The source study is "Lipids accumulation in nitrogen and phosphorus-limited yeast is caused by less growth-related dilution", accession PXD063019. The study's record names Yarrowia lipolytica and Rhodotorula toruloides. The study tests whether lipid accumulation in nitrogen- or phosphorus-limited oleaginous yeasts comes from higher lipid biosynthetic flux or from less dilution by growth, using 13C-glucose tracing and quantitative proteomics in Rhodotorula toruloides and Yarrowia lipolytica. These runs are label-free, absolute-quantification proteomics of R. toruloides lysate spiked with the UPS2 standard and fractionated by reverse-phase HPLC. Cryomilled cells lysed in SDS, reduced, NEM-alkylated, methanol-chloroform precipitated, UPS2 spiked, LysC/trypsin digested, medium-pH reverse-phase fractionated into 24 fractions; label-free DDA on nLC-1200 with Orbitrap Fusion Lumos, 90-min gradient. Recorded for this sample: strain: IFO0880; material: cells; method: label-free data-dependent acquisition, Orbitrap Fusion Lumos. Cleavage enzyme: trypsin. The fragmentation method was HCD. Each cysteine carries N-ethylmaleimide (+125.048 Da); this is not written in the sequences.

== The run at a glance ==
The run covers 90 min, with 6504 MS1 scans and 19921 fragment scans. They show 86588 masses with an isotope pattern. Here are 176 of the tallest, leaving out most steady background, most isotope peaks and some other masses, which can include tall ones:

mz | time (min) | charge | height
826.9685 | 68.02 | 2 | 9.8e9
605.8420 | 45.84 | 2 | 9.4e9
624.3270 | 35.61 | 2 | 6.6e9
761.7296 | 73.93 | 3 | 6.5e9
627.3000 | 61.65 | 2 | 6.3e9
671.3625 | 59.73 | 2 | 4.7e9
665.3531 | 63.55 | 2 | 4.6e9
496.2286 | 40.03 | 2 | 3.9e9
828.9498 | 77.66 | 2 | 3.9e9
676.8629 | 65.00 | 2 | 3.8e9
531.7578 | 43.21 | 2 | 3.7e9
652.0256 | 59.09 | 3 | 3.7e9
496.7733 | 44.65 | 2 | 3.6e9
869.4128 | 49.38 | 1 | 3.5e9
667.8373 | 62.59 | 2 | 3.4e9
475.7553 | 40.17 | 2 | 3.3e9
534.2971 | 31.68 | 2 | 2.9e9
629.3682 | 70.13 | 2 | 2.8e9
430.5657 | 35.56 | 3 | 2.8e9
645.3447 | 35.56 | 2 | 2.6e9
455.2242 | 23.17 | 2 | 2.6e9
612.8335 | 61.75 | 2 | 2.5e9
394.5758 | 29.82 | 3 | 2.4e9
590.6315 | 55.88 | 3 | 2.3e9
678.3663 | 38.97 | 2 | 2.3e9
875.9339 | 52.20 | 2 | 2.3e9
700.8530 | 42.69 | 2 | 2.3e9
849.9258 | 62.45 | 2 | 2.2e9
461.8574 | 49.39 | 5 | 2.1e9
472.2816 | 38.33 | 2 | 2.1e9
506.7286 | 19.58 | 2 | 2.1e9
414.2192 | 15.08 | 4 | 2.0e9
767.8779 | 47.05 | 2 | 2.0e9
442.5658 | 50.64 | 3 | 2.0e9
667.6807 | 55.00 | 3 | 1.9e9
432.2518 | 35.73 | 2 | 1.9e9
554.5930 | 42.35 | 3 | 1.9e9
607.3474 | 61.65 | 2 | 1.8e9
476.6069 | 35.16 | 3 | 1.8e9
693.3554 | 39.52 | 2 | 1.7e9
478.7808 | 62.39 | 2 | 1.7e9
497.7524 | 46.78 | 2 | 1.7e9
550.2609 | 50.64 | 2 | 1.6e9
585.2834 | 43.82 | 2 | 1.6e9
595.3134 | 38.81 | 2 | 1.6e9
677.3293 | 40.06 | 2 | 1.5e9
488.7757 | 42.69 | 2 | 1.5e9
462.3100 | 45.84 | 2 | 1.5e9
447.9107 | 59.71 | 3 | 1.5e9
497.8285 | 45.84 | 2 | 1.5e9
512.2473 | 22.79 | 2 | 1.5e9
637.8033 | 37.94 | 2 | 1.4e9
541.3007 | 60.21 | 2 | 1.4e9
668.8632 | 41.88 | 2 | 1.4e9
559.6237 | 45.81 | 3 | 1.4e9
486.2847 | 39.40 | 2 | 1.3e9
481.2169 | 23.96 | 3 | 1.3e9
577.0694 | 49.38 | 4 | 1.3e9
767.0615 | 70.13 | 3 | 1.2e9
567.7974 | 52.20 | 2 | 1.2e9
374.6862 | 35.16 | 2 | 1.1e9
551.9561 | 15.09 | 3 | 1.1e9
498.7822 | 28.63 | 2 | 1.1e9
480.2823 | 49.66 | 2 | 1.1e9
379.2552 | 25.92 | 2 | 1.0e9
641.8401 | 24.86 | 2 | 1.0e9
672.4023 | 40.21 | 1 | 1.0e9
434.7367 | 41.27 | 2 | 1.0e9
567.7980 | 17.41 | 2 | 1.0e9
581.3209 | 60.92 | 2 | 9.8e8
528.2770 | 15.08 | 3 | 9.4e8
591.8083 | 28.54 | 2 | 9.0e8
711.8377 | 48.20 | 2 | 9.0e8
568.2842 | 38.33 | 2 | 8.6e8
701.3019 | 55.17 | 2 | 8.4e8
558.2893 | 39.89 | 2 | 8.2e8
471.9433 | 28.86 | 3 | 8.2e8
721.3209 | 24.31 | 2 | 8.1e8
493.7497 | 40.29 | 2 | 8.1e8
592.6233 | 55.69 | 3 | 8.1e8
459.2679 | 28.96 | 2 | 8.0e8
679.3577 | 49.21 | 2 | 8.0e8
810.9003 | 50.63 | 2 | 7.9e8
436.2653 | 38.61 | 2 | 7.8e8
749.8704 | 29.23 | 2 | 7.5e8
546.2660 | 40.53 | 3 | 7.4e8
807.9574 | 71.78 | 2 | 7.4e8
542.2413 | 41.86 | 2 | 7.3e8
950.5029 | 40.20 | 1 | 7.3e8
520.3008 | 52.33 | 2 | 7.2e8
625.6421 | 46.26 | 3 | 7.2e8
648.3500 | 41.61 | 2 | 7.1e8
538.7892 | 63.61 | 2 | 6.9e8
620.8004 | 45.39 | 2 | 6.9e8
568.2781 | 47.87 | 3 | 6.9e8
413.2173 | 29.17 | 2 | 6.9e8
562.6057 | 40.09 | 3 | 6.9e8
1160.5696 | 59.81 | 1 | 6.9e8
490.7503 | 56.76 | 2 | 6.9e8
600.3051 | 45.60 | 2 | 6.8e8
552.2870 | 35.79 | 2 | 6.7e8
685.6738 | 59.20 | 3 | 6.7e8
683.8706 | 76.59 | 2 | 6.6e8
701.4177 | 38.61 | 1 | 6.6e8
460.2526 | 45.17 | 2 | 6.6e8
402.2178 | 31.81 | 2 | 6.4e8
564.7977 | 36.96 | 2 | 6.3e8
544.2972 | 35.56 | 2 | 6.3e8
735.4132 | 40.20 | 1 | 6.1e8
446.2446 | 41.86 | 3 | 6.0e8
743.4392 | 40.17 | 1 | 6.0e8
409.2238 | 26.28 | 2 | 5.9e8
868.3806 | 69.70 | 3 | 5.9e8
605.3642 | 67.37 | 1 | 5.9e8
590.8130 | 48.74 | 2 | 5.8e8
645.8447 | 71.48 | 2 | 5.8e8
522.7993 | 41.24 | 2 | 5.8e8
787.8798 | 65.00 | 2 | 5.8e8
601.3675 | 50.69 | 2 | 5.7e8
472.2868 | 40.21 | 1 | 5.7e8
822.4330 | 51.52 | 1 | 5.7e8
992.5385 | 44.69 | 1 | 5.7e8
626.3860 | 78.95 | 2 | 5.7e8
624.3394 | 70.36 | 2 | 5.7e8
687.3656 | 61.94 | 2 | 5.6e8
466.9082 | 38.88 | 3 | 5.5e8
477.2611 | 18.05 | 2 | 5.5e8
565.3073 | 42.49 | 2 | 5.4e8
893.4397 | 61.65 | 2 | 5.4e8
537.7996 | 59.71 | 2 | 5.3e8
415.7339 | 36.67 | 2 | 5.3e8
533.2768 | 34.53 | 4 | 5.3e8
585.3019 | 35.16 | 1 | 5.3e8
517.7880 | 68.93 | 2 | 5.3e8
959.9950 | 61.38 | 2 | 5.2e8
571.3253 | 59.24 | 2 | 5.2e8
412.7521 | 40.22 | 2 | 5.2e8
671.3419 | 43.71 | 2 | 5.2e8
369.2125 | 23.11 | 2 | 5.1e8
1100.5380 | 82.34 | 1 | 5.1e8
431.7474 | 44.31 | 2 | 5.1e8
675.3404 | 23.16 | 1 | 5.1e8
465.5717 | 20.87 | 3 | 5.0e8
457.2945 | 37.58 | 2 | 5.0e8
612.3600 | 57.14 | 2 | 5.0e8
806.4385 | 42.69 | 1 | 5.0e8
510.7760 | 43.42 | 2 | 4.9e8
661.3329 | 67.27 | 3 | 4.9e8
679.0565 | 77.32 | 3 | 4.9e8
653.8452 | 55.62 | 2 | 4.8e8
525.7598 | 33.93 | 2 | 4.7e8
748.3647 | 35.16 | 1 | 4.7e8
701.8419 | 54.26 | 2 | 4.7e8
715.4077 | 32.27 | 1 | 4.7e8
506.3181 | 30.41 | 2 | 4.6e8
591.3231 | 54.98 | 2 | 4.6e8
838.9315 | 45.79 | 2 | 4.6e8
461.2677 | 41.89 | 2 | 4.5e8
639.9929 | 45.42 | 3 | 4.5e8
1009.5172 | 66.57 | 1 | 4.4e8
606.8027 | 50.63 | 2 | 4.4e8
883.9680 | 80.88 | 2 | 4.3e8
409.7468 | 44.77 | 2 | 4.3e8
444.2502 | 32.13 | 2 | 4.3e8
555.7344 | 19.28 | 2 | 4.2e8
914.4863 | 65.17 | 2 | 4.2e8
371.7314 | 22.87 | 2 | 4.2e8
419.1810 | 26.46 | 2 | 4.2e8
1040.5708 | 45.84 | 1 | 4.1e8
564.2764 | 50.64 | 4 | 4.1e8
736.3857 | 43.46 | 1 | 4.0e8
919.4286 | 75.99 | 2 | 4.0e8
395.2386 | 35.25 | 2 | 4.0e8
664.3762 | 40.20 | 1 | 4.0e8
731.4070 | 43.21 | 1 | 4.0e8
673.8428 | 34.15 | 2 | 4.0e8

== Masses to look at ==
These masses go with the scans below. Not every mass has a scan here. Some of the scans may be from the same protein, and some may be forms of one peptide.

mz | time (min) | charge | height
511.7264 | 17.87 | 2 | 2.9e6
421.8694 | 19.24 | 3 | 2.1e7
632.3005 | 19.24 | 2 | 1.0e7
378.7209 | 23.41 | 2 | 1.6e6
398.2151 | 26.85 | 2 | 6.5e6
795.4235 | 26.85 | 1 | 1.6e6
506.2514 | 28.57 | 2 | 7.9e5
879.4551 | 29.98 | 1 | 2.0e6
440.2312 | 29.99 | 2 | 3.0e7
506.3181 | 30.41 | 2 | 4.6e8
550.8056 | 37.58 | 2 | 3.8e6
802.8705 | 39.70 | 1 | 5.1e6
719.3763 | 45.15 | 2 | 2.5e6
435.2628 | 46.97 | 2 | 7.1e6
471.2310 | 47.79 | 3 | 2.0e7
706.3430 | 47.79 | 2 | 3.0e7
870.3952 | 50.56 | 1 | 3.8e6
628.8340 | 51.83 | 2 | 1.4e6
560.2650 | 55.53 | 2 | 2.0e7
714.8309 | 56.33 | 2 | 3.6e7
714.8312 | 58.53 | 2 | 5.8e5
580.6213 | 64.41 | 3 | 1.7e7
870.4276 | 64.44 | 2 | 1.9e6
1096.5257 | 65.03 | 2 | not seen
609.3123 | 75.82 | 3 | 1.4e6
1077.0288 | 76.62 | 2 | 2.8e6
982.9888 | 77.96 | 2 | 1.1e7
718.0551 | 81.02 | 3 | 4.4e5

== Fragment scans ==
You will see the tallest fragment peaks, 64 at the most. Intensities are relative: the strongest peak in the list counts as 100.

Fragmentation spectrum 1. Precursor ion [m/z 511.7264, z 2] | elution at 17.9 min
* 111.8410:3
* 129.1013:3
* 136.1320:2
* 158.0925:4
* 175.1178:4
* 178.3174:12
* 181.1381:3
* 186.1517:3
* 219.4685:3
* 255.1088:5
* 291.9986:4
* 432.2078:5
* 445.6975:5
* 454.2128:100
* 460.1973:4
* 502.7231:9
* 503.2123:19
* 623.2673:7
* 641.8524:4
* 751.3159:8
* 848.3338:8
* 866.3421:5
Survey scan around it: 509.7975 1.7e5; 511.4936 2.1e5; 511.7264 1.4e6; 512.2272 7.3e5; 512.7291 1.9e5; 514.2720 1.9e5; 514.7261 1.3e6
Candidate sequences:
* DRQYCGR	90%
Source protein: BY PROTMAP: gi|472583611|gb|EMS21244.1| small subunit ribosomal protein S27Ae [Rhodosporidium toruloides NP11] gi|647396970|emb|CDR39730.1| RHTO0S04e08350g1_1 [Rhodosporidium toruloides] (FGENESH: predicted gene_1.339, A0A0K3C6J0)
Peaks accounted for:
454.2128  y_6++
503.2123  parent-NH3++
502.7231  parent-H2O++
848.3338  b_6
751.3159  y_5
623.2673  y_4
255.1088  b_2-NH3
445.6975  y_6-NH3++
460.1973  y_3
175.1178  y_1
158.0925  y_1-NH3

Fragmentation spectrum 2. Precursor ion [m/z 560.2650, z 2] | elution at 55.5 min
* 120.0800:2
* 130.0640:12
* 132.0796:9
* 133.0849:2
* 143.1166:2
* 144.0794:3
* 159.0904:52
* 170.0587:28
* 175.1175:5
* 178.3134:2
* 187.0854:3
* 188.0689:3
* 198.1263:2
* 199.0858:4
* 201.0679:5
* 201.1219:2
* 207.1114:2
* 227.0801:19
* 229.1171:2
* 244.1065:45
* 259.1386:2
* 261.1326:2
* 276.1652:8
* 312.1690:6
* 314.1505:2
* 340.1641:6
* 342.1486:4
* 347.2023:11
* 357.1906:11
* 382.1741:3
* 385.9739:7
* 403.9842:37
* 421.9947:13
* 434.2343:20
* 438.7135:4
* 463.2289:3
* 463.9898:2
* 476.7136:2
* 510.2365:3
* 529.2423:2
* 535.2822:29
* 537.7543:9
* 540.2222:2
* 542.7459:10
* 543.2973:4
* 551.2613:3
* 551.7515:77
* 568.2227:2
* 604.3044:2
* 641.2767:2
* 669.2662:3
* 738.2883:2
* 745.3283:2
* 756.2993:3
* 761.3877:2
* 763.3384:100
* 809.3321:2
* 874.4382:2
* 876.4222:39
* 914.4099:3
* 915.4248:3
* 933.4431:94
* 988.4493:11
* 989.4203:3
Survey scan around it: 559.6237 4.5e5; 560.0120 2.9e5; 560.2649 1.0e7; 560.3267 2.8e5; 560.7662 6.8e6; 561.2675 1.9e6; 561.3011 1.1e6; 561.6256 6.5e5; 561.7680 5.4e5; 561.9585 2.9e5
Candidate sequences:
* WGICTSATR	99%
Source protein: RHTO0S06e10154g1_1 (RHTO0S_06e10154g, A0A061AY29)
Peaks accounted for:
763.3384  y_6
933.4431  y_8
551.7515  parent-NH3++
159.0904  W immonium
244.1065  b_2
876.4222  y_7
535.2822  y_5
434.2343  y_4
347.2023  y_3
357.1906  b_3
276.1652  y_2
175.1175  y_1
438.7135  y_7++
342.1486  IC internal
915.4248  y_8-H2O
551.2613  parent-H2O++
382.1741  y_6++
745.3283  y_6-H2O
314.1505  IC-CO internal
259.1386  y_2-NH3

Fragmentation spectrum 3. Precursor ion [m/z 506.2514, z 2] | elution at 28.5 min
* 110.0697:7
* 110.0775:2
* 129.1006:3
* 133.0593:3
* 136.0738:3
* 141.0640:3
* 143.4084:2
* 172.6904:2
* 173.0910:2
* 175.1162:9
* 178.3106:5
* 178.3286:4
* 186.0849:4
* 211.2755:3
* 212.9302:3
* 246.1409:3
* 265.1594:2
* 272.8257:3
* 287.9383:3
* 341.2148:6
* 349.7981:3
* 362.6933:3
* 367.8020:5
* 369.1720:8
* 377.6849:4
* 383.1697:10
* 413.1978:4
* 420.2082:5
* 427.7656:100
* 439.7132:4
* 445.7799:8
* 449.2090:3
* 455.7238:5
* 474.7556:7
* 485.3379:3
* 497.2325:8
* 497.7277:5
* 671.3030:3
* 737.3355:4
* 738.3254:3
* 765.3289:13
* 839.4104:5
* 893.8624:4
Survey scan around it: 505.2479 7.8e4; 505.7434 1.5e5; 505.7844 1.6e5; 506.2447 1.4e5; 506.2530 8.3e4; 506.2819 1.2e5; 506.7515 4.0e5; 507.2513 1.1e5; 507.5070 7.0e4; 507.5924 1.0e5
Candidate sequences: not identified

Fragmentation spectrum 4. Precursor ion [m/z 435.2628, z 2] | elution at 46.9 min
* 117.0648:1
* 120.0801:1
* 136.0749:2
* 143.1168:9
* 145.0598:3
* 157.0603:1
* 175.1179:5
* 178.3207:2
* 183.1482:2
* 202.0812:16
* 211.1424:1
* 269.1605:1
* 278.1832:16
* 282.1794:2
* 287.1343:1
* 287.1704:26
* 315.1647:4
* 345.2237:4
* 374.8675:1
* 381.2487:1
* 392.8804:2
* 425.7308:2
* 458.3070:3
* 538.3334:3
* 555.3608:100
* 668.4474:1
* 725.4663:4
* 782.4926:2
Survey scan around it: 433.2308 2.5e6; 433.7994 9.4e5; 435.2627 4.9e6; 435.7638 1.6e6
Candidate sequences:
* SGGIPLAVR	99%
Source protein: BY PROTMAP: gi|647396024|emb|CDR38046.1| RHTO0S03e02322g1_1 [Rhodosporidium toruloides] (FGENESH: predicted gene_8.126, A0A0K3CIV1)
Peaks accounted for:
555.3608  y_5
287.1704  a_4
202.0812  b_3
278.1832  y_5++
175.1179  y_1
315.1647  b_4
725.4663  y_7
345.2237  y_3
458.3070  y_4
145.0598  b_2
538.3334  y_5-NH3
282.1794  PLA internal
782.4926  y_8
183.1482  IP-CO internal
117.0648  a_2
381.2487  GIPL internal
211.1424  IP internal
668.4474  y_6

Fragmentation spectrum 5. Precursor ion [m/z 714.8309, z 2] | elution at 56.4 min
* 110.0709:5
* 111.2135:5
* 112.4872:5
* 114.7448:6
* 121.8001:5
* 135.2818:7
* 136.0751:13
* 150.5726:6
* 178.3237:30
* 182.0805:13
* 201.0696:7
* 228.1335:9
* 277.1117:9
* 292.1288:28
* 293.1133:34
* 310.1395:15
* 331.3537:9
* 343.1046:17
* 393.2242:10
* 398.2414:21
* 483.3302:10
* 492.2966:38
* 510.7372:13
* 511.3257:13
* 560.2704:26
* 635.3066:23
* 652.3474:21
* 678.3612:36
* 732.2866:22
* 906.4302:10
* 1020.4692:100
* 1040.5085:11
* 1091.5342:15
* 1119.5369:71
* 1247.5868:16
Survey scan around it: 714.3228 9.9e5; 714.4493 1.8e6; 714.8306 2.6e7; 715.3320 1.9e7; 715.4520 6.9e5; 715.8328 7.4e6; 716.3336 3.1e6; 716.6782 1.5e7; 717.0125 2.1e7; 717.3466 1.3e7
Candidate sequences:
* HVGVVGECNVQY	99%
Source protein: Ammonium-dependent carbamoyl phosphate synthetase (RHTO0S_01e12508g, A0A061AEN9)
Peaks accounted for:
1020.4692  b_9
1119.5369  b_10
492.2966  b_5
678.3612  b_7
293.1133  y_2-NH3
292.1288  y_2-H2O
560.2704  b_10++
1247.5868  b_11
310.1395  y_2
1091.5342  a_10
182.0805  y_1
510.7372  b_9++
136.0751  Y immonium
393.2242  b_4
906.4302  b_8
110.0709  H immonium

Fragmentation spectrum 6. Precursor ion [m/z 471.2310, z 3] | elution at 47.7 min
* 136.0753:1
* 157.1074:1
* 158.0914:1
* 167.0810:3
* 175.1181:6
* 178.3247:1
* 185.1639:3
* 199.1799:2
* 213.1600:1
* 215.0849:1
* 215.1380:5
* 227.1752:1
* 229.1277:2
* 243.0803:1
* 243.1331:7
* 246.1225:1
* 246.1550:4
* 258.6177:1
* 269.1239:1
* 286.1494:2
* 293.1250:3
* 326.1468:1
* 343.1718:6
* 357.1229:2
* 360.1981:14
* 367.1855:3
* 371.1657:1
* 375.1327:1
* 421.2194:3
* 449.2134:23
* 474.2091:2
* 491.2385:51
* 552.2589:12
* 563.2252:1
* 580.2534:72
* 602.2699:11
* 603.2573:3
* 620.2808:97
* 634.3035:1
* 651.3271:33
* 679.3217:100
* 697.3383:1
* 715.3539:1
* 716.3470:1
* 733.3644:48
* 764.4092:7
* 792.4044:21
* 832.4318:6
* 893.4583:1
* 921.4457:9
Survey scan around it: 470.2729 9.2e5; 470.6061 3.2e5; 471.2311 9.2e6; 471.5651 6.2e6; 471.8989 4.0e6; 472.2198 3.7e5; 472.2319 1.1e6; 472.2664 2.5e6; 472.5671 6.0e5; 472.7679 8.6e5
Candidate sequences:
* REYMVIEMNAR	99%
Source protein: Ammonium-dependent carbamoyl phosphate synthetase (RHTO0S_01e12508g, A0A061AEN9)
Peaks accounted for:
679.3217  b_5
620.2808  y_5
580.2534  b_4
491.2385  y_4
733.3644  y_6
651.3271  a_5
449.2134  b_3
792.4044  b_6
360.1981  y_3
552.2589  a_4
602.2699  y_5-H2O
921.4457  b_7
243.1331  IE internal
764.4092  a_6
832.4318  y_7
175.1181  y_1
343.1718  y_3-NH3
215.1380  IE-CO internal
246.1550  y_2
185.1639  VI-CO internal
421.2194  a_3
603.2573  y_5-NH3
367.1855  y_6++
286.1494  b_2
357.1229  EMN-H2O internal
474.2091  y_4-NH3
229.1277  y_2-NH3
136.0753  Y immonium
213.1600  VI internal
715.3539  y_6-H2O
893.4583  a_7
158.0914  y_1-NH3
246.1225  y_4++
375.1327  EMN internal
269.1239  b_2-NH3
563.2252  b_4-NH3
157.1074  y_1-H2O

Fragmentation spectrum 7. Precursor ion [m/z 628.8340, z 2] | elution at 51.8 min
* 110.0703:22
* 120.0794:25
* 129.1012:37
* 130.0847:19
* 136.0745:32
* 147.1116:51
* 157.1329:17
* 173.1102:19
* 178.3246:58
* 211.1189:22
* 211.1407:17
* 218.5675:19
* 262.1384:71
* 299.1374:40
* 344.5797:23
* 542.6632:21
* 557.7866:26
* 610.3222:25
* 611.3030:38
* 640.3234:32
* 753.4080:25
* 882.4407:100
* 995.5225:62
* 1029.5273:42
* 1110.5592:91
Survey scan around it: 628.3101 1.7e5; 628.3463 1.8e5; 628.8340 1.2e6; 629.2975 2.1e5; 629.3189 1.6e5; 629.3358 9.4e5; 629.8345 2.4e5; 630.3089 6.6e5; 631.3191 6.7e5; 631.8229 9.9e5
Candidate sequences:
* ARPWELEIDK	98%
Source protein: BY PROTMAP: gi|647396024|emb|CDR38046.1| RHTO0S03e02322g1_1 [Rhodosporidium toruloides] (FGENESH: predicted gene_8.126, A0A0K3CIV1)
Peaks accounted for:
882.4407  b_7
1110.5592  b_9
262.1384  y_2
995.5225  b_8
147.1116  y_1
1029.5273  y_8
129.1012  y_1-H2O
640.3234  b_5
753.4080  b_6
211.1189  b_2-NH3
130.0847  y_1-NH3

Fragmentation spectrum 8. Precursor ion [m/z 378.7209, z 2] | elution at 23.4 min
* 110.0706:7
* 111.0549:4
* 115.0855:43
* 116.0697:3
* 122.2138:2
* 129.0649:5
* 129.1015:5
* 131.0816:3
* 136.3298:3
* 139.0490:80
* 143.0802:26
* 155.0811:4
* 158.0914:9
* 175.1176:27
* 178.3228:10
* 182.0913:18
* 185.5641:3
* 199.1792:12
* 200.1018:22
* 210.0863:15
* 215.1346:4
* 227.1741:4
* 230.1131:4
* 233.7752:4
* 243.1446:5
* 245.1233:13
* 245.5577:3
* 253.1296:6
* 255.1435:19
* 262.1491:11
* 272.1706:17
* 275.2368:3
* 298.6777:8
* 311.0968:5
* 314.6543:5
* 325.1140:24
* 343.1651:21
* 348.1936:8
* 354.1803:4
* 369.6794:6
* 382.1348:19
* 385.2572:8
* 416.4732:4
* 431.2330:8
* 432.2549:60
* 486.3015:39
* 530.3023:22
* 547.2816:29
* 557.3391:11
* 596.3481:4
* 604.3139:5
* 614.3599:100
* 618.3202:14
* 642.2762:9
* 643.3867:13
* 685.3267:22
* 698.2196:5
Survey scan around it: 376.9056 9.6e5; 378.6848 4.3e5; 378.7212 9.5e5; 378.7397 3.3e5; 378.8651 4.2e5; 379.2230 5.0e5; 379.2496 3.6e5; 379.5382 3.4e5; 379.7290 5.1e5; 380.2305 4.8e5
Candidate sequences:
* AAGATLPR	95%
Source protein: Potassium transport protein (AAT19DRAFT_12367, A0A2T0AG09)
Peaks accounted for:
614.3599  y_6
115.0855  a_2
486.3015  y_4
175.1176  y_1
143.0802  b_2
200.1018  b_3
255.1435  y_2-NH3
182.0913  b_3-H2O
272.1706  y_2
557.3391  y_5
158.0914  y_1-NH3
385.2572  y_3
298.6777  y_6-H2O++
253.1296  b_4-H2O
129.0649  AG internal
230.1131  GAT internal
596.3481  y_6-H2O
354.1803  b_5-H2O

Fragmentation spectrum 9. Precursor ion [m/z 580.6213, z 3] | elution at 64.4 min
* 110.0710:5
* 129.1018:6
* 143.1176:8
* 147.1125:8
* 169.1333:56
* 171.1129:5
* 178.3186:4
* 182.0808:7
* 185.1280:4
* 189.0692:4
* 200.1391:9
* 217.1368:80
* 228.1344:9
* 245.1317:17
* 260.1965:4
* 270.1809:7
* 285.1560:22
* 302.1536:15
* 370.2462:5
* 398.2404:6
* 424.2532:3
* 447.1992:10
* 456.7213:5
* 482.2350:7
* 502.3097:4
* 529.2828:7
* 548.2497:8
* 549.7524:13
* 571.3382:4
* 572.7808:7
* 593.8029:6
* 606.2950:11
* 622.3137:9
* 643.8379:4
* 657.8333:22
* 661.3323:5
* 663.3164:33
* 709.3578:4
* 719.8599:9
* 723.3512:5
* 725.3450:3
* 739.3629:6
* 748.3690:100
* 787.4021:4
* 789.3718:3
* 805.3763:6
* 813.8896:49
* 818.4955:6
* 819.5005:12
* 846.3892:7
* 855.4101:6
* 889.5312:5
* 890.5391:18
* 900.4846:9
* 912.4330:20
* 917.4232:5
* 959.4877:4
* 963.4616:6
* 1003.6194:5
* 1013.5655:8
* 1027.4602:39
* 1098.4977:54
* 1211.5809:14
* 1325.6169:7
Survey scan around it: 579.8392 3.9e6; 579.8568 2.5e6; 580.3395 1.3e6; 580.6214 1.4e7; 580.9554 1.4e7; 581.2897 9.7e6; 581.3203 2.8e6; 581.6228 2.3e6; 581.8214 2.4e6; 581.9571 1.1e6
Candidate sequences:
* IMGLNLADGGHLTHGAY	99%
Source protein: glycine hydroxymethyltransferase (FGENESH: predicted gene_10.321, A0A0K3CKY5)
Peaks accounted for:
748.3690  y_15++
217.1368  a_2
1098.4977  y_11
813.8896  y_16++
1027.4602  y_10
663.3164  y_13++
285.1560  GLN internal
912.4330  y_9
245.1317  b_2
302.1536  b_3
1211.5809  y_12
549.7524  y_11++
606.2950  y_12++
447.1992  y_4
200.1391  LN-CO internal
228.1344  LN internal
719.8599  y_14++
548.2497  y_5
143.1176  GL-CO internal
182.0808  y_1
1325.6169  y_13
529.2828  b_5
398.2404  GLNL internal
739.3629  y_15-H2O++
805.3763  y_16-NH3++
855.4101  y_8
110.0710  H immonium
456.7213  y_9++
661.3323  y_6
171.1129  GL internal
189.0692  MG internal
185.1280  LA internal

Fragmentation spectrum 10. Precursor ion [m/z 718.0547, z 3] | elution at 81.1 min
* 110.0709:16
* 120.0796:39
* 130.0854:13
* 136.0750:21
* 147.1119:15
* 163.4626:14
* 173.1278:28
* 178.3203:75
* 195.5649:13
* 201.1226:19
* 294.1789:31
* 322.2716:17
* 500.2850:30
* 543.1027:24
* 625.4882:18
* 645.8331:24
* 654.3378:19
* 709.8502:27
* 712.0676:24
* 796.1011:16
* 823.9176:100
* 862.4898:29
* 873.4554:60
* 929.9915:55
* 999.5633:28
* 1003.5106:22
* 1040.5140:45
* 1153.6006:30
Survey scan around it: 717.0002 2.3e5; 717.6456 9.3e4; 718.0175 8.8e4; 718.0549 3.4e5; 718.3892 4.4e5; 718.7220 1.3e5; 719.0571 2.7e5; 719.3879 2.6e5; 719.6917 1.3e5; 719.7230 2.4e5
Candidate sequences:
* RPIFPGQDEIHQLDVIFK	90%
Source protein: BY PROTMAP: gi|472585391|gb|EMS22945.1| cyclin-dependent protein kinase [Rhodosporidium toruloides NP11] gi|647399498|emb|CDR44325.1| RHTO0S09e02630g1_1 [Rhodosporidium toruloides] (FGENESH: predicted gene_11.236, A0A0K3CJM9)
Peaks accounted for:
823.9176  b_14++
873.4554  b_15++
929.9915  b_16++
1040.5140  b_9
120.0796  F immonium
294.1789  y_2
1153.6006  b_10
500.2850  y_8++
862.4898  y_7
999.5633  y_8
709.8502  b_12++
645.8331  b_11++
1003.5106  b_17++
110.0709  H immonium
147.1119  y_1
130.0854  y_1-NH3

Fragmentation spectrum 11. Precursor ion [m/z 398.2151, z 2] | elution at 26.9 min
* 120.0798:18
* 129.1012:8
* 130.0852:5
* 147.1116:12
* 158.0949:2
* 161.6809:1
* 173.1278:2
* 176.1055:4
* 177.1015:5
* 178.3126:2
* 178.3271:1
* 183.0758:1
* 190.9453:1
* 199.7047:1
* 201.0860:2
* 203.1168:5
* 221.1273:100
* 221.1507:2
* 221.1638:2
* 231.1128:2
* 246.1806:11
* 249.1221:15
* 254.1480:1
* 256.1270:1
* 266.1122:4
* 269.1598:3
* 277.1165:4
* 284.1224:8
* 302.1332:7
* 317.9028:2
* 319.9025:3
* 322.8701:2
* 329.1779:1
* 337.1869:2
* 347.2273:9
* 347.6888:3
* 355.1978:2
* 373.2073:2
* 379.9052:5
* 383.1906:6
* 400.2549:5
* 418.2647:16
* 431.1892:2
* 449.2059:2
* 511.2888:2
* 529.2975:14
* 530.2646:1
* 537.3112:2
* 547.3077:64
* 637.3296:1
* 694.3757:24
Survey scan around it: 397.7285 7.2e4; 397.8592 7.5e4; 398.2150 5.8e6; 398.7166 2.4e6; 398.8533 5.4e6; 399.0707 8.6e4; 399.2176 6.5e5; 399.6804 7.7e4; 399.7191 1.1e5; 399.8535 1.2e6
Candidate sequences:
* TFEATVK	99%
Source protein: RHTO0S06e10154g1_1 (RHTO0S_06e10154g, A0A061AY29)
Peaks accounted for:
221.1273  a_2
547.3077  y_5
694.3757  y_6
120.0798  F immonium
418.2647  y_4
249.1221  b_2
529.2975  y_5-H2O
147.1116  y_1
246.1806  y_2
347.2273  y_3
129.1012  y_1-H2O
284.1224  EAT-H2O internal
302.1332  EAT internal
400.2549  y_4-H2O
130.0852  y_1-NH3
277.1165  FE internal
347.6888  y_6++
431.1892  b_4-H2O
231.1128  b_2-H2O
201.0860  EA internal
449.2059  b_4
183.0758  EA-H2O internal

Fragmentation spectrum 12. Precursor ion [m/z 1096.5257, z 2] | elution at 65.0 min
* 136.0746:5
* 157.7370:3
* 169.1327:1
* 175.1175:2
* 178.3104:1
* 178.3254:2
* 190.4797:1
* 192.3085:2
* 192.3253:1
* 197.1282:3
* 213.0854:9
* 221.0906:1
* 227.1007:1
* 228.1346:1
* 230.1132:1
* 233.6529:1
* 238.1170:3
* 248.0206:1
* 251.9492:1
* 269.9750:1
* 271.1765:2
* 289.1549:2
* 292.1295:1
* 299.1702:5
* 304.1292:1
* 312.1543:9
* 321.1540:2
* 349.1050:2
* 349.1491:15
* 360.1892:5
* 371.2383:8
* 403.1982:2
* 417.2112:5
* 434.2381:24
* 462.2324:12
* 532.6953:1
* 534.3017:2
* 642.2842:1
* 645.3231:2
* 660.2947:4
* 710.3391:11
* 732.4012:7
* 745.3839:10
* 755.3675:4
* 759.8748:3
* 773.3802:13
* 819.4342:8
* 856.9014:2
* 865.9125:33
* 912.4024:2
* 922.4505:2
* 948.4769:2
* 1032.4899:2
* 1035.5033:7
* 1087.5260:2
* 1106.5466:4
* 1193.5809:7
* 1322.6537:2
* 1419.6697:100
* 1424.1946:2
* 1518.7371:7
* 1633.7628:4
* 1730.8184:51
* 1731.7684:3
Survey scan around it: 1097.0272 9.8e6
Candidate sequences:
* GAYGLPDVPESASESPTYPVR	99%
Source protein: BY PROTMAP: gi|342320325|gb|EGU12266.1| Proteophosphoglycan ppg4 [Rhodotorula glutinis ATCC 204091] (FGENESH: predicted gene_16.158, A0A0K3CVF2)
Peaks accounted for:
1419.6697  y_13
1730.8184  y_16
865.9125  y_16++
434.2381  a_5
349.1491  b_4
773.3802  b_8
462.2324  b_5
710.3391  y_13++
745.3839  a_8
312.1543  PDV internal
213.0854  PD internal
819.4342  y_7
371.2383  y_3
1193.5809  y_11
732.4012  y_6
1518.7371  y_14
1035.5033  y_9
360.1892  YPV internal
136.0746  Y immonium
1106.5466  y_10
755.3675  b_8-H2O
1633.7628  y_15
759.8748  y_14++
197.1282  VP internal
922.4505  y_17++
175.1175  y_1
856.9014  y_16-H2O++
321.1540  a_4
1087.5260  parent-H2O++
948.4769  y_8
1032.4899  y_19++
534.3017  y_4
221.0906  YG internal
292.1295  b_3
169.1327  VP-CO internal
227.1007  PE internal

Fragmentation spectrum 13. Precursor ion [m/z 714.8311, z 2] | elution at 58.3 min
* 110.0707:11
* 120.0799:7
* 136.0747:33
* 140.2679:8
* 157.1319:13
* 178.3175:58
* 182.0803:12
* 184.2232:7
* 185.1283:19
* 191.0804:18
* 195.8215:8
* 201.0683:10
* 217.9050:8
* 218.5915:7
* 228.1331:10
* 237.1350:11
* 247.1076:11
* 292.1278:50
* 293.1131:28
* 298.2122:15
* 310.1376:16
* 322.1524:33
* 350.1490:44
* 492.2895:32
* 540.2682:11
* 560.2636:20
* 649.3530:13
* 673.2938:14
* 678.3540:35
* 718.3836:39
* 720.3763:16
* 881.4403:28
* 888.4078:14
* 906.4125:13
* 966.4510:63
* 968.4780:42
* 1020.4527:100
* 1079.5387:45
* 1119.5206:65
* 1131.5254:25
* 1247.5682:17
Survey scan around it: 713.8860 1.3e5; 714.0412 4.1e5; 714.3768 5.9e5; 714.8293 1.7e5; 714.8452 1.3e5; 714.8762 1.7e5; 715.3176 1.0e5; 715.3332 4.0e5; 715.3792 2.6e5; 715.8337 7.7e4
The same precursor as scan 5, but 2 min later. The peaks in common include that scan's b_7, b_8, b_9, b_10, b_10++, b_11, y_1 and y_2.
Candidate sequences:
* HVGVVGECNVQY	99%
Source protein: Ammonium-dependent carbamoyl phosphate synthetase (RHTO0S_01e12508g, A0A061AEN9)
Peaks accounted for:
1020.4527  b_9
1119.5206  b_10
292.1278  y_2-H2O
678.3540  b_7
136.0747  Y immonium
492.2895  b_5
293.1131  y_2-NH3
560.2636  b_10++
1247.5682  b_11
310.1376  y_2
888.4078  b_8-H2O
906.4125  b_8
182.0803  y_1
110.0707  H immonium
237.1350  b_2

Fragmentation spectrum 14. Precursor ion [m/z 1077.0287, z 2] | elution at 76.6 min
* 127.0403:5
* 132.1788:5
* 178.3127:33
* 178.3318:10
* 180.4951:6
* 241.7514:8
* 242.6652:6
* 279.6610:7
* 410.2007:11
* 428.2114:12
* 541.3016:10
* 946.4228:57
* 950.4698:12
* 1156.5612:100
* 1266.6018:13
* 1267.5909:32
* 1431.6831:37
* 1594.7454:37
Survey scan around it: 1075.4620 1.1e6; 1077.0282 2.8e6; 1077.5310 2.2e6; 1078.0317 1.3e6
Candidate sequences:
* ISASSIYFQPLPYQVDHST	60%
Source protein: glycine hydroxymethyltransferase (FGENESH: predicted gene_10.321, A0A0K3CKY5), if the peptide is right
Peaks accounted for:
1156.5612  y_10
946.4228  y_8
1594.7454  y_13
1431.6831  y_12
1267.5909  y_11-NH3
1266.6018  y_11-H2O
428.2114  b_5-H2O
541.3016  b_6-H2O

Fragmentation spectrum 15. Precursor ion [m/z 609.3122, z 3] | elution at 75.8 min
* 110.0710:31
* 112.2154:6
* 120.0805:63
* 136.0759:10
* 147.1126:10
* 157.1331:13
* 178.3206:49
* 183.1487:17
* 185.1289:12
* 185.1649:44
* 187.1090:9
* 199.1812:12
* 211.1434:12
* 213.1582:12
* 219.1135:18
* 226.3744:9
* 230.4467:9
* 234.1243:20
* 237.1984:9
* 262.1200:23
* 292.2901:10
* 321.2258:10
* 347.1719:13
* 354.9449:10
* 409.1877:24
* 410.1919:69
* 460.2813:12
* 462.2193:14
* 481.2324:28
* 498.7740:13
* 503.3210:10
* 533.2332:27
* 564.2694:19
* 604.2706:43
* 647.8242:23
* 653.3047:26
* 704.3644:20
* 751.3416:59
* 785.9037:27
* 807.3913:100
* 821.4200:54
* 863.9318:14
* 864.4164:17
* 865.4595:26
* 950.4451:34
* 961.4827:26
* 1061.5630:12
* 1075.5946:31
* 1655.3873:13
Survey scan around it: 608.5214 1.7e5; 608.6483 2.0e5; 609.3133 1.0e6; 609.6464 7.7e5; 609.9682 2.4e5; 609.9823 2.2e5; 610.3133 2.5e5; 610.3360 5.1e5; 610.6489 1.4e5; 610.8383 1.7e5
Candidate sequences: none found

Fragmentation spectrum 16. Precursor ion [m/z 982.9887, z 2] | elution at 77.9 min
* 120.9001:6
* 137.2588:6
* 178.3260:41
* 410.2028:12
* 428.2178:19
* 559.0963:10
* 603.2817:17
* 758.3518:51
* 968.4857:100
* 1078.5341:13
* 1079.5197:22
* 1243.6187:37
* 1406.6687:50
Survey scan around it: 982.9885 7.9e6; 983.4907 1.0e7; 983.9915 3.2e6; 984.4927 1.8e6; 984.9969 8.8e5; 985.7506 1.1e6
Candidate sequences:
* ISASSIYFQPLPYQVDH	90%
Source protein: glycine hydroxymethyltransferase (FGENESH: predicted gene_10.321, A0A0K3CKY5)
Peaks accounted for:
968.4857  y_8
758.3518  y_6
1406.6687  y_11
1243.6187  y_10
1079.5197  y_9-NH3
428.2178  b_5-H2O
603.2817  PYQVD internal
1078.5341  y_9-H2O

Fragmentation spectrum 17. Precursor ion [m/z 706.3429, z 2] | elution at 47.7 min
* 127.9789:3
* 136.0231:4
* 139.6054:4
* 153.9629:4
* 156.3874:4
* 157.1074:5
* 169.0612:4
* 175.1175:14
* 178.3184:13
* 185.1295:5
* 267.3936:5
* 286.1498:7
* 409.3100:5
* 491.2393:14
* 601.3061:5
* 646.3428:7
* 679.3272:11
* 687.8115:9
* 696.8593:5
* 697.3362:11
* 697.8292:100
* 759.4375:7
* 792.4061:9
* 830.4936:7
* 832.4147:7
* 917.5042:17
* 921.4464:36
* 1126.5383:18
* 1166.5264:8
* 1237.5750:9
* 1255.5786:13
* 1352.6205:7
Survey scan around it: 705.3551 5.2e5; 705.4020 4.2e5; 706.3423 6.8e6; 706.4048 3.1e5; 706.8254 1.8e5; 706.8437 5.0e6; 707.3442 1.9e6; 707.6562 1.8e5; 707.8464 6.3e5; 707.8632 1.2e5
The same neutral mass as scan 6, in a different charge state and at about the same time. Recurring here: scan 6's b_2, b_5, b_6, b_7, y_1 and y_4.
Candidate sequences:
* REYMVIEMNAR	99%
Source protein: Ammonium-dependent carbamoyl phosphate synthetase (RHTO0S_01e12508g, A0A061AEN9)
Peaks accounted for:
697.8292  parent-NH3++
921.4464  b_7
1126.5383  y_9
175.1175  y_1
491.2393  y_4
1255.5786  y_10
697.3362  parent-H2O++
679.3272  b_5
1237.5750  b_10
792.4061  b_6
1166.5264  b_9
286.1498  b_2
157.1074  y_1-H2O

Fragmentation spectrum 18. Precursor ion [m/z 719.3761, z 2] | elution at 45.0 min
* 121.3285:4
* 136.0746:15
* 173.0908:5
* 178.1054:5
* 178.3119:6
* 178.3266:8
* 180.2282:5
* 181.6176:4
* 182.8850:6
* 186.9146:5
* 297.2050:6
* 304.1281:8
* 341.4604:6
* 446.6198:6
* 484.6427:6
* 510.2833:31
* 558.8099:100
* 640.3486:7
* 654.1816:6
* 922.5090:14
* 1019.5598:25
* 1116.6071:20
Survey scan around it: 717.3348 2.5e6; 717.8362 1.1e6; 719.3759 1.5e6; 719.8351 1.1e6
Candidate sequences:
* ASYPPPNALPTGPR	90%
Source protein: BY PROTMAP: gi|472585391|gb|EMS22945.1| cyclin-dependent protein kinase [Rhodosporidium toruloides NP11] gi|647399498|emb|CDR44325.1| RHTO0S09e02630g1_1 [Rhodosporidium toruloides] (FGENESH: predicted gene_11.236, A0A0K3CJM9)
Peaks accounted for:
558.8099  y_11++
510.2833  y_10++
1019.5598  y_10
1116.6071  y_11
136.0746  Y immonium
922.5090  y_9
304.1281  b_3-H2O

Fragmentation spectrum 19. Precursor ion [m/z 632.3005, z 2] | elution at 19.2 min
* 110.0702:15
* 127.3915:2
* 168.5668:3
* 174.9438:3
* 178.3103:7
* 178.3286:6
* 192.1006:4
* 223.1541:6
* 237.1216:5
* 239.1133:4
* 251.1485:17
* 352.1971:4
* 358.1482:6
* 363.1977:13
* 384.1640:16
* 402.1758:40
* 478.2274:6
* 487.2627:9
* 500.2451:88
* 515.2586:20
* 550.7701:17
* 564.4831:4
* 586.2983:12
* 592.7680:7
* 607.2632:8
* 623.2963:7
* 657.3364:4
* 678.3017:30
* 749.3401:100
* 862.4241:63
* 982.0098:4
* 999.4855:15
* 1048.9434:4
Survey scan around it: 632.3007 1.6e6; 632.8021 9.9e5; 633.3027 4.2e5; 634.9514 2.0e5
Candidate sequences:
* YTHLAAEDTSR	99%
Source protein: RHTO0S10e06150g1_1 (RHTO0S_10e06150g, A0A061B5F3)
Peaks accounted for:
749.3401  y_7
500.2451  y_9++
862.4241  y_8
402.1758  b_3
678.3017  y_6
515.2586  b_4
550.7701  y_10++
251.1485  HL internal
384.1640  b_3-H2O
110.0702  H immonium
999.4855  y_9
363.1977  y_3
586.2983  b_5
487.2627  a_4
607.2632  y_5
623.2963  parent-H2O++
478.2274  y_4
223.1541  HL-CO internal
237.1216  a_2
657.3364  b_6
352.1971  THL internal
239.1133  TH internal

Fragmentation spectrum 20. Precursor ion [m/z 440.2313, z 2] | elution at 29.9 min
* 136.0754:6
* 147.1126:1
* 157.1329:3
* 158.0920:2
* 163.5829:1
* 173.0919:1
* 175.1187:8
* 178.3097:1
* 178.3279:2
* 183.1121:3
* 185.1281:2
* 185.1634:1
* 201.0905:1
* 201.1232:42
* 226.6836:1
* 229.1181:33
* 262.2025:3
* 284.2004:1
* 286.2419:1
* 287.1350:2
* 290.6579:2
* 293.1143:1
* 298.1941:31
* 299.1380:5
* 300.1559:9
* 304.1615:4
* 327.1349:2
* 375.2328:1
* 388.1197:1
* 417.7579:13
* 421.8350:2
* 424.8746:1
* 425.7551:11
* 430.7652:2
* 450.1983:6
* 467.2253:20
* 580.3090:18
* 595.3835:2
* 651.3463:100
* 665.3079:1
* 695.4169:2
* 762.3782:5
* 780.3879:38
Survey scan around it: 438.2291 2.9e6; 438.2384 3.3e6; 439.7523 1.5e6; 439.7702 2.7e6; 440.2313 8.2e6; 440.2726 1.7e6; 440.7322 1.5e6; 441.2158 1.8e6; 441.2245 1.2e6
Candidate sequences:
* VEALYER	99%
Source protein: Glutathione S-transferase, C-terminal-like protein (FGENESH: predicted gene_7.307, A0A0K3CLG9)
Peaks accounted for:
651.3463  y_5
201.1232  a_2
780.3879  y_6
229.1181  b_2
467.2253  y_3
580.3090  y_4
300.1559  b_3
175.1187  y_1
450.1983  y_3-NH3
136.0754  Y immonium
762.3782  y_6-H2O
304.1615  y_2
157.1329  AL-CO internal
290.6579  y_4++
287.1350  y_2-NH3
158.0920  y_1-NH3
185.1281  AL internal
293.1143  YE internal

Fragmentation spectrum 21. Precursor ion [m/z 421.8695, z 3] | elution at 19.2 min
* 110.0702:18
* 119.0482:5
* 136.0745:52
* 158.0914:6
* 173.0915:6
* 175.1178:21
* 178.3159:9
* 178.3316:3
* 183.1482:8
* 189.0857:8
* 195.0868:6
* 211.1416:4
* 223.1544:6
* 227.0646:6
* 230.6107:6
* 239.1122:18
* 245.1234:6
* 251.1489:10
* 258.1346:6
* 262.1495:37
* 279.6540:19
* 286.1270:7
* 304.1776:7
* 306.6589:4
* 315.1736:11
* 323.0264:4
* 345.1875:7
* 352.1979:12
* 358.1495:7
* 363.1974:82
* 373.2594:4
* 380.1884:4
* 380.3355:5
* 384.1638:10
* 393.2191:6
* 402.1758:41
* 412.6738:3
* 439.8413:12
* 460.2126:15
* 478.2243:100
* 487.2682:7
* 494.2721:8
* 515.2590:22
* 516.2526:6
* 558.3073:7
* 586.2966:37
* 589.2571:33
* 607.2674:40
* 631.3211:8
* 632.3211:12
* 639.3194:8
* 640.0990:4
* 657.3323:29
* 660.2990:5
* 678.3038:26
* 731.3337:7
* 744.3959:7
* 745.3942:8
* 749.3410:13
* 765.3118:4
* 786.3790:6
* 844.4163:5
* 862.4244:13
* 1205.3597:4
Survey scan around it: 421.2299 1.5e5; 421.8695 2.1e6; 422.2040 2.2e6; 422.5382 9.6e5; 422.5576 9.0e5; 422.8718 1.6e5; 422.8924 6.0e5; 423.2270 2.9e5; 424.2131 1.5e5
Same neutral mass as scan 19, in a different charge state and at about the same time. Shared peaks include that scan's b_5, b_6, y_3, y_4, y_5, y_6, y_7 and y_8.
Candidate sequences:
* YTHLAAEDTSR	99%
Source protein: RHTO0S10e06150g1_1 (RHTO0S_10e06150g, A0A061B5F3)
Peaks accounted for:
478.2243  y_4
363.1974  y_3
136.0745  Y immonium
402.1758  b_3
607.2674  y_5
262.1495  y_2
586.2966  b_5
589.2571  y_5-H2O
657.3323  b_6
678.3038  y_6
515.2590  b_4
175.1178  y_1
239.1122  TH internal
110.0702  H immonium
460.2126  y_4-H2O
862.4244  y_8
749.3410  y_7
352.1979  THL internal
251.1489  HL internal
384.1638  b_3-H2O
639.3194  b_6-H2O
189.0857  TS internal
345.1875  y_3-H2O
731.3337  y_7-H2O
487.2682  a_4
230.6107  y_4-H2O++
223.1544  HL-CO internal
258.1346  b_4++
245.1234  y_2-NH3
158.0914  y_1-NH3
786.3790  b_7
844.4163  y_8-H2O
660.2990  y_6-H2O

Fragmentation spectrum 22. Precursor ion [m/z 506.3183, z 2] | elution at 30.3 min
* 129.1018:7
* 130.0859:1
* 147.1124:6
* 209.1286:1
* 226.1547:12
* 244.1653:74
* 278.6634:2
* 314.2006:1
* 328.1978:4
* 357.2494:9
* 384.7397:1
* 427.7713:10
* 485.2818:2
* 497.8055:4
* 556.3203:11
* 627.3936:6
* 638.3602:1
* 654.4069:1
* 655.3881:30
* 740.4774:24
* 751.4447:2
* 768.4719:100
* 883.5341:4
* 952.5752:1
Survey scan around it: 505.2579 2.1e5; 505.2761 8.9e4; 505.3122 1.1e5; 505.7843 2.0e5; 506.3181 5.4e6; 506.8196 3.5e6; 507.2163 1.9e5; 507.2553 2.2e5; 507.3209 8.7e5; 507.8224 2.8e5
Candidate sequences:
* RLSQAVLPK	99%
Source protein: Ammonium-dependent carbamoyl phosphate synthetase (RHTO0S_01e12508g, A0A061AEN9)
Peaks accounted for:
768.4719  b_7
244.1653  y_2
655.3881  b_6
740.4774  a_7
226.1547  y_2-H2O
556.3203  b_5
357.2494  y_3
129.1018  y_1-H2O
627.3936  a_6
147.1124  y_1
497.8055  parent-NH3++
328.1978  b_6++
278.6634  b_5++
485.2818  b_4
751.4447  b_7-NH3
638.3602  b_6-NH3
384.7397  b_7++
130.0859  y_1-NH3

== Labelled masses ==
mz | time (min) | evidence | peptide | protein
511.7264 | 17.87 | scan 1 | DRQYCGR | BY PROTMAP: gi|472583611|gb|EMS21244.1| small subunit ribosomal protein S27Ae [Rhodosporidium toruloides NP11] gi|647396970|emb|CDR39730.1| RHTO0S04e08350g1_1 [Rhodosporidium toruloides] (A0A0K3C6J0)
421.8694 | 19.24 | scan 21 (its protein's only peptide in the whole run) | YTHLAAEDTSR | RHTO0S10e06150g1_1 (A0A061B5F3) (rests on one peptide)
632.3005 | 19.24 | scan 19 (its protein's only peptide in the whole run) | YTHLAAEDTSR | RHTO0S10e06150g1_1 (A0A061B5F3) (rests on one peptide)
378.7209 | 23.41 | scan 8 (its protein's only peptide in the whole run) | AAGATLPR | Potassium transport protein (A0A2T0AG09) (rests on one peptide)
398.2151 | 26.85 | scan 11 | TFEATVK | RHTO0S06e10154g1_1 (A0A061AY29)
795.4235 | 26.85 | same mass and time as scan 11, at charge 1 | TFEATVK | RHTO0S06e10154g1_1 (A0A061AY29)
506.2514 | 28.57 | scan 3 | unassigned | -
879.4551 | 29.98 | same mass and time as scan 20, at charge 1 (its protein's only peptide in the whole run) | VEALYER | Glutathione S-transferase, C-terminal-like protein (A0A0K3CLG9) (rests on one peptide)
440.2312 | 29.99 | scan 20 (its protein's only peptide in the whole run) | VEALYER | Glutathione S-transferase, C-terminal-like protein (A0A0K3CLG9) (rests on one peptide)
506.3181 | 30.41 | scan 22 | RLSQAVLPK | Ammonium-dependent carbamoyl phosphate synthetase (A0A061AEN9)
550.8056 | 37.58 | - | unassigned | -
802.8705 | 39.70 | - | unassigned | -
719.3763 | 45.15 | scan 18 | ASYPPPNALPTGPR | BY PROTMAP: gi|472585391|gb|EMS22945.1| cyclin-dependent protein kinase [Rhodosporidium toruloides NP11] gi|647399498|emb|CDR44325.1| RHTO0S09e02630g1_1 [Rhodosporidium toruloides] (A0A0K3CJM9)
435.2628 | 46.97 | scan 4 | SGGIPLAVR | BY PROTMAP: gi|647396024|emb|CDR38046.1| RHTO0S03e02322g1_1 [Rhodosporidium toruloides] (A0A0K3CIV1)
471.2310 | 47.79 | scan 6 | REYMVIEMNAR | Ammonium-dependent carbamoyl phosphate synthetase (A0A061AEN9)
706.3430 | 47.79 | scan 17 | REYMVIEMNAR | Ammonium-dependent carbamoyl phosphate synthetase (A0A061AEN9)
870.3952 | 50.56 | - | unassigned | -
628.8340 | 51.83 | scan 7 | ARPWELEIDK | BY PROTMAP: gi|647396024|emb|CDR38046.1| RHTO0S03e02322g1_1 [Rhodosporidium toruloides] (A0A0K3CIV1)
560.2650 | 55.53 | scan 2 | WGICTSATR | RHTO0S06e10154g1_1 (A0A061AY29)
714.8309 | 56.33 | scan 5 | HVGVVGECNVQY | Ammonium-dependent carbamoyl phosphate synthetase (A0A061AEN9)
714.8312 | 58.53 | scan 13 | HVGVVGECNVQY | Ammonium-dependent carbamoyl phosphate synthetase (A0A061AEN9)
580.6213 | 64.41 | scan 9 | IMGLNLADGGHLTHGAY | glycine hydroxymethyltransferase (A0A0K3CKY5)
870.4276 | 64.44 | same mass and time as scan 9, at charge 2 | IMGLNLADGGHLTHGAY | glycine hydroxymethyltransferase (A0A0K3CKY5)
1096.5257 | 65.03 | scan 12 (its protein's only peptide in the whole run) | GAYGLPDVPESASESPTYPVR | BY PROTMAP: gi|342320325|gb|EGU12266.1| Proteophosphoglycan ppg4 [Rhodotorula glutinis ATCC 204091] (A0A0K3CVF2) (rests on one peptide)
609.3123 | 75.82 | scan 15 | unassigned | -
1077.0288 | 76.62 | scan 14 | ISASSIYFQPLPYQVDHST (uncertain) | glycine hydroxymethyltransferase (A0A0K3CKY5), if the peptide is right
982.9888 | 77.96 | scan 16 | ISASSIYFQPLPYQVDH | glycine hydroxymethyltransferase (A0A0K3CKY5)
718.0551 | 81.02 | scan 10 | RPIFPGQDEIHQLDVIFK | BY PROTMAP: gi|472585391|gb|EMS22945.1| cyclin-dependent protein kinase [Rhodosporidium toruloides NP11] gi|647399498|emb|CDR44325.1| RHTO0S09e02630g1_1 [Rhodosporidium toruloides] (A0A0K3CJM9)

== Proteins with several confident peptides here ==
- Scans 2 and 11: 2 peptides of RHTO0S06e10154g1_1 (RHTO0S_06e10154g, A0A061AY29). These scans cover residues 120-128 and 220-226 of its 262 residues.
- Scans 4 and 7: 2 peptides of BY PROTMAP: gi|647396024|emb|CDR38046.1| RHTO0S03e02322g1_1 [Rhodosporidium toruloides] (FGENESH: predicted gene_8.126, A0A0K3CIV1). These scans cover residues 402-410 and 632-641 of its 1205 residues.
- Scans 5, 6, 13, 17 and 22: 3 peptides of Ammonium-dependent carbamoyl phosphate synthetase (RHTO0S_01e12508g, A0A061AEN9). These scans cover residues 77-85, 356-367 and 374-384 of its 1180 residues.
- Scans 9 and 16: 2 peptides of glycine hydroxymethyltransferase (FGENESH: predicted gene_10.321, A0A0K3CKY5). These scans cover residues 130-146 and 152-168 of its 471 residues. Scan 14 may belong here too.
- Scans 10 and 18: 2 peptides of BY PROTMAP: gi|472585391|gb|EMS22945.1| cyclin-dependent protein kinase [Rhodosporidium toruloides NP11] gi|647399498|emb|CDR44325.1| RHTO0S09e02630g1_1 [Rhodosporidium toruloides] (FGENESH: predicted gene_11.236, A0A0K3CJM9). These scans cover residues 479-492 and 1031-1048 of its 1157 residues.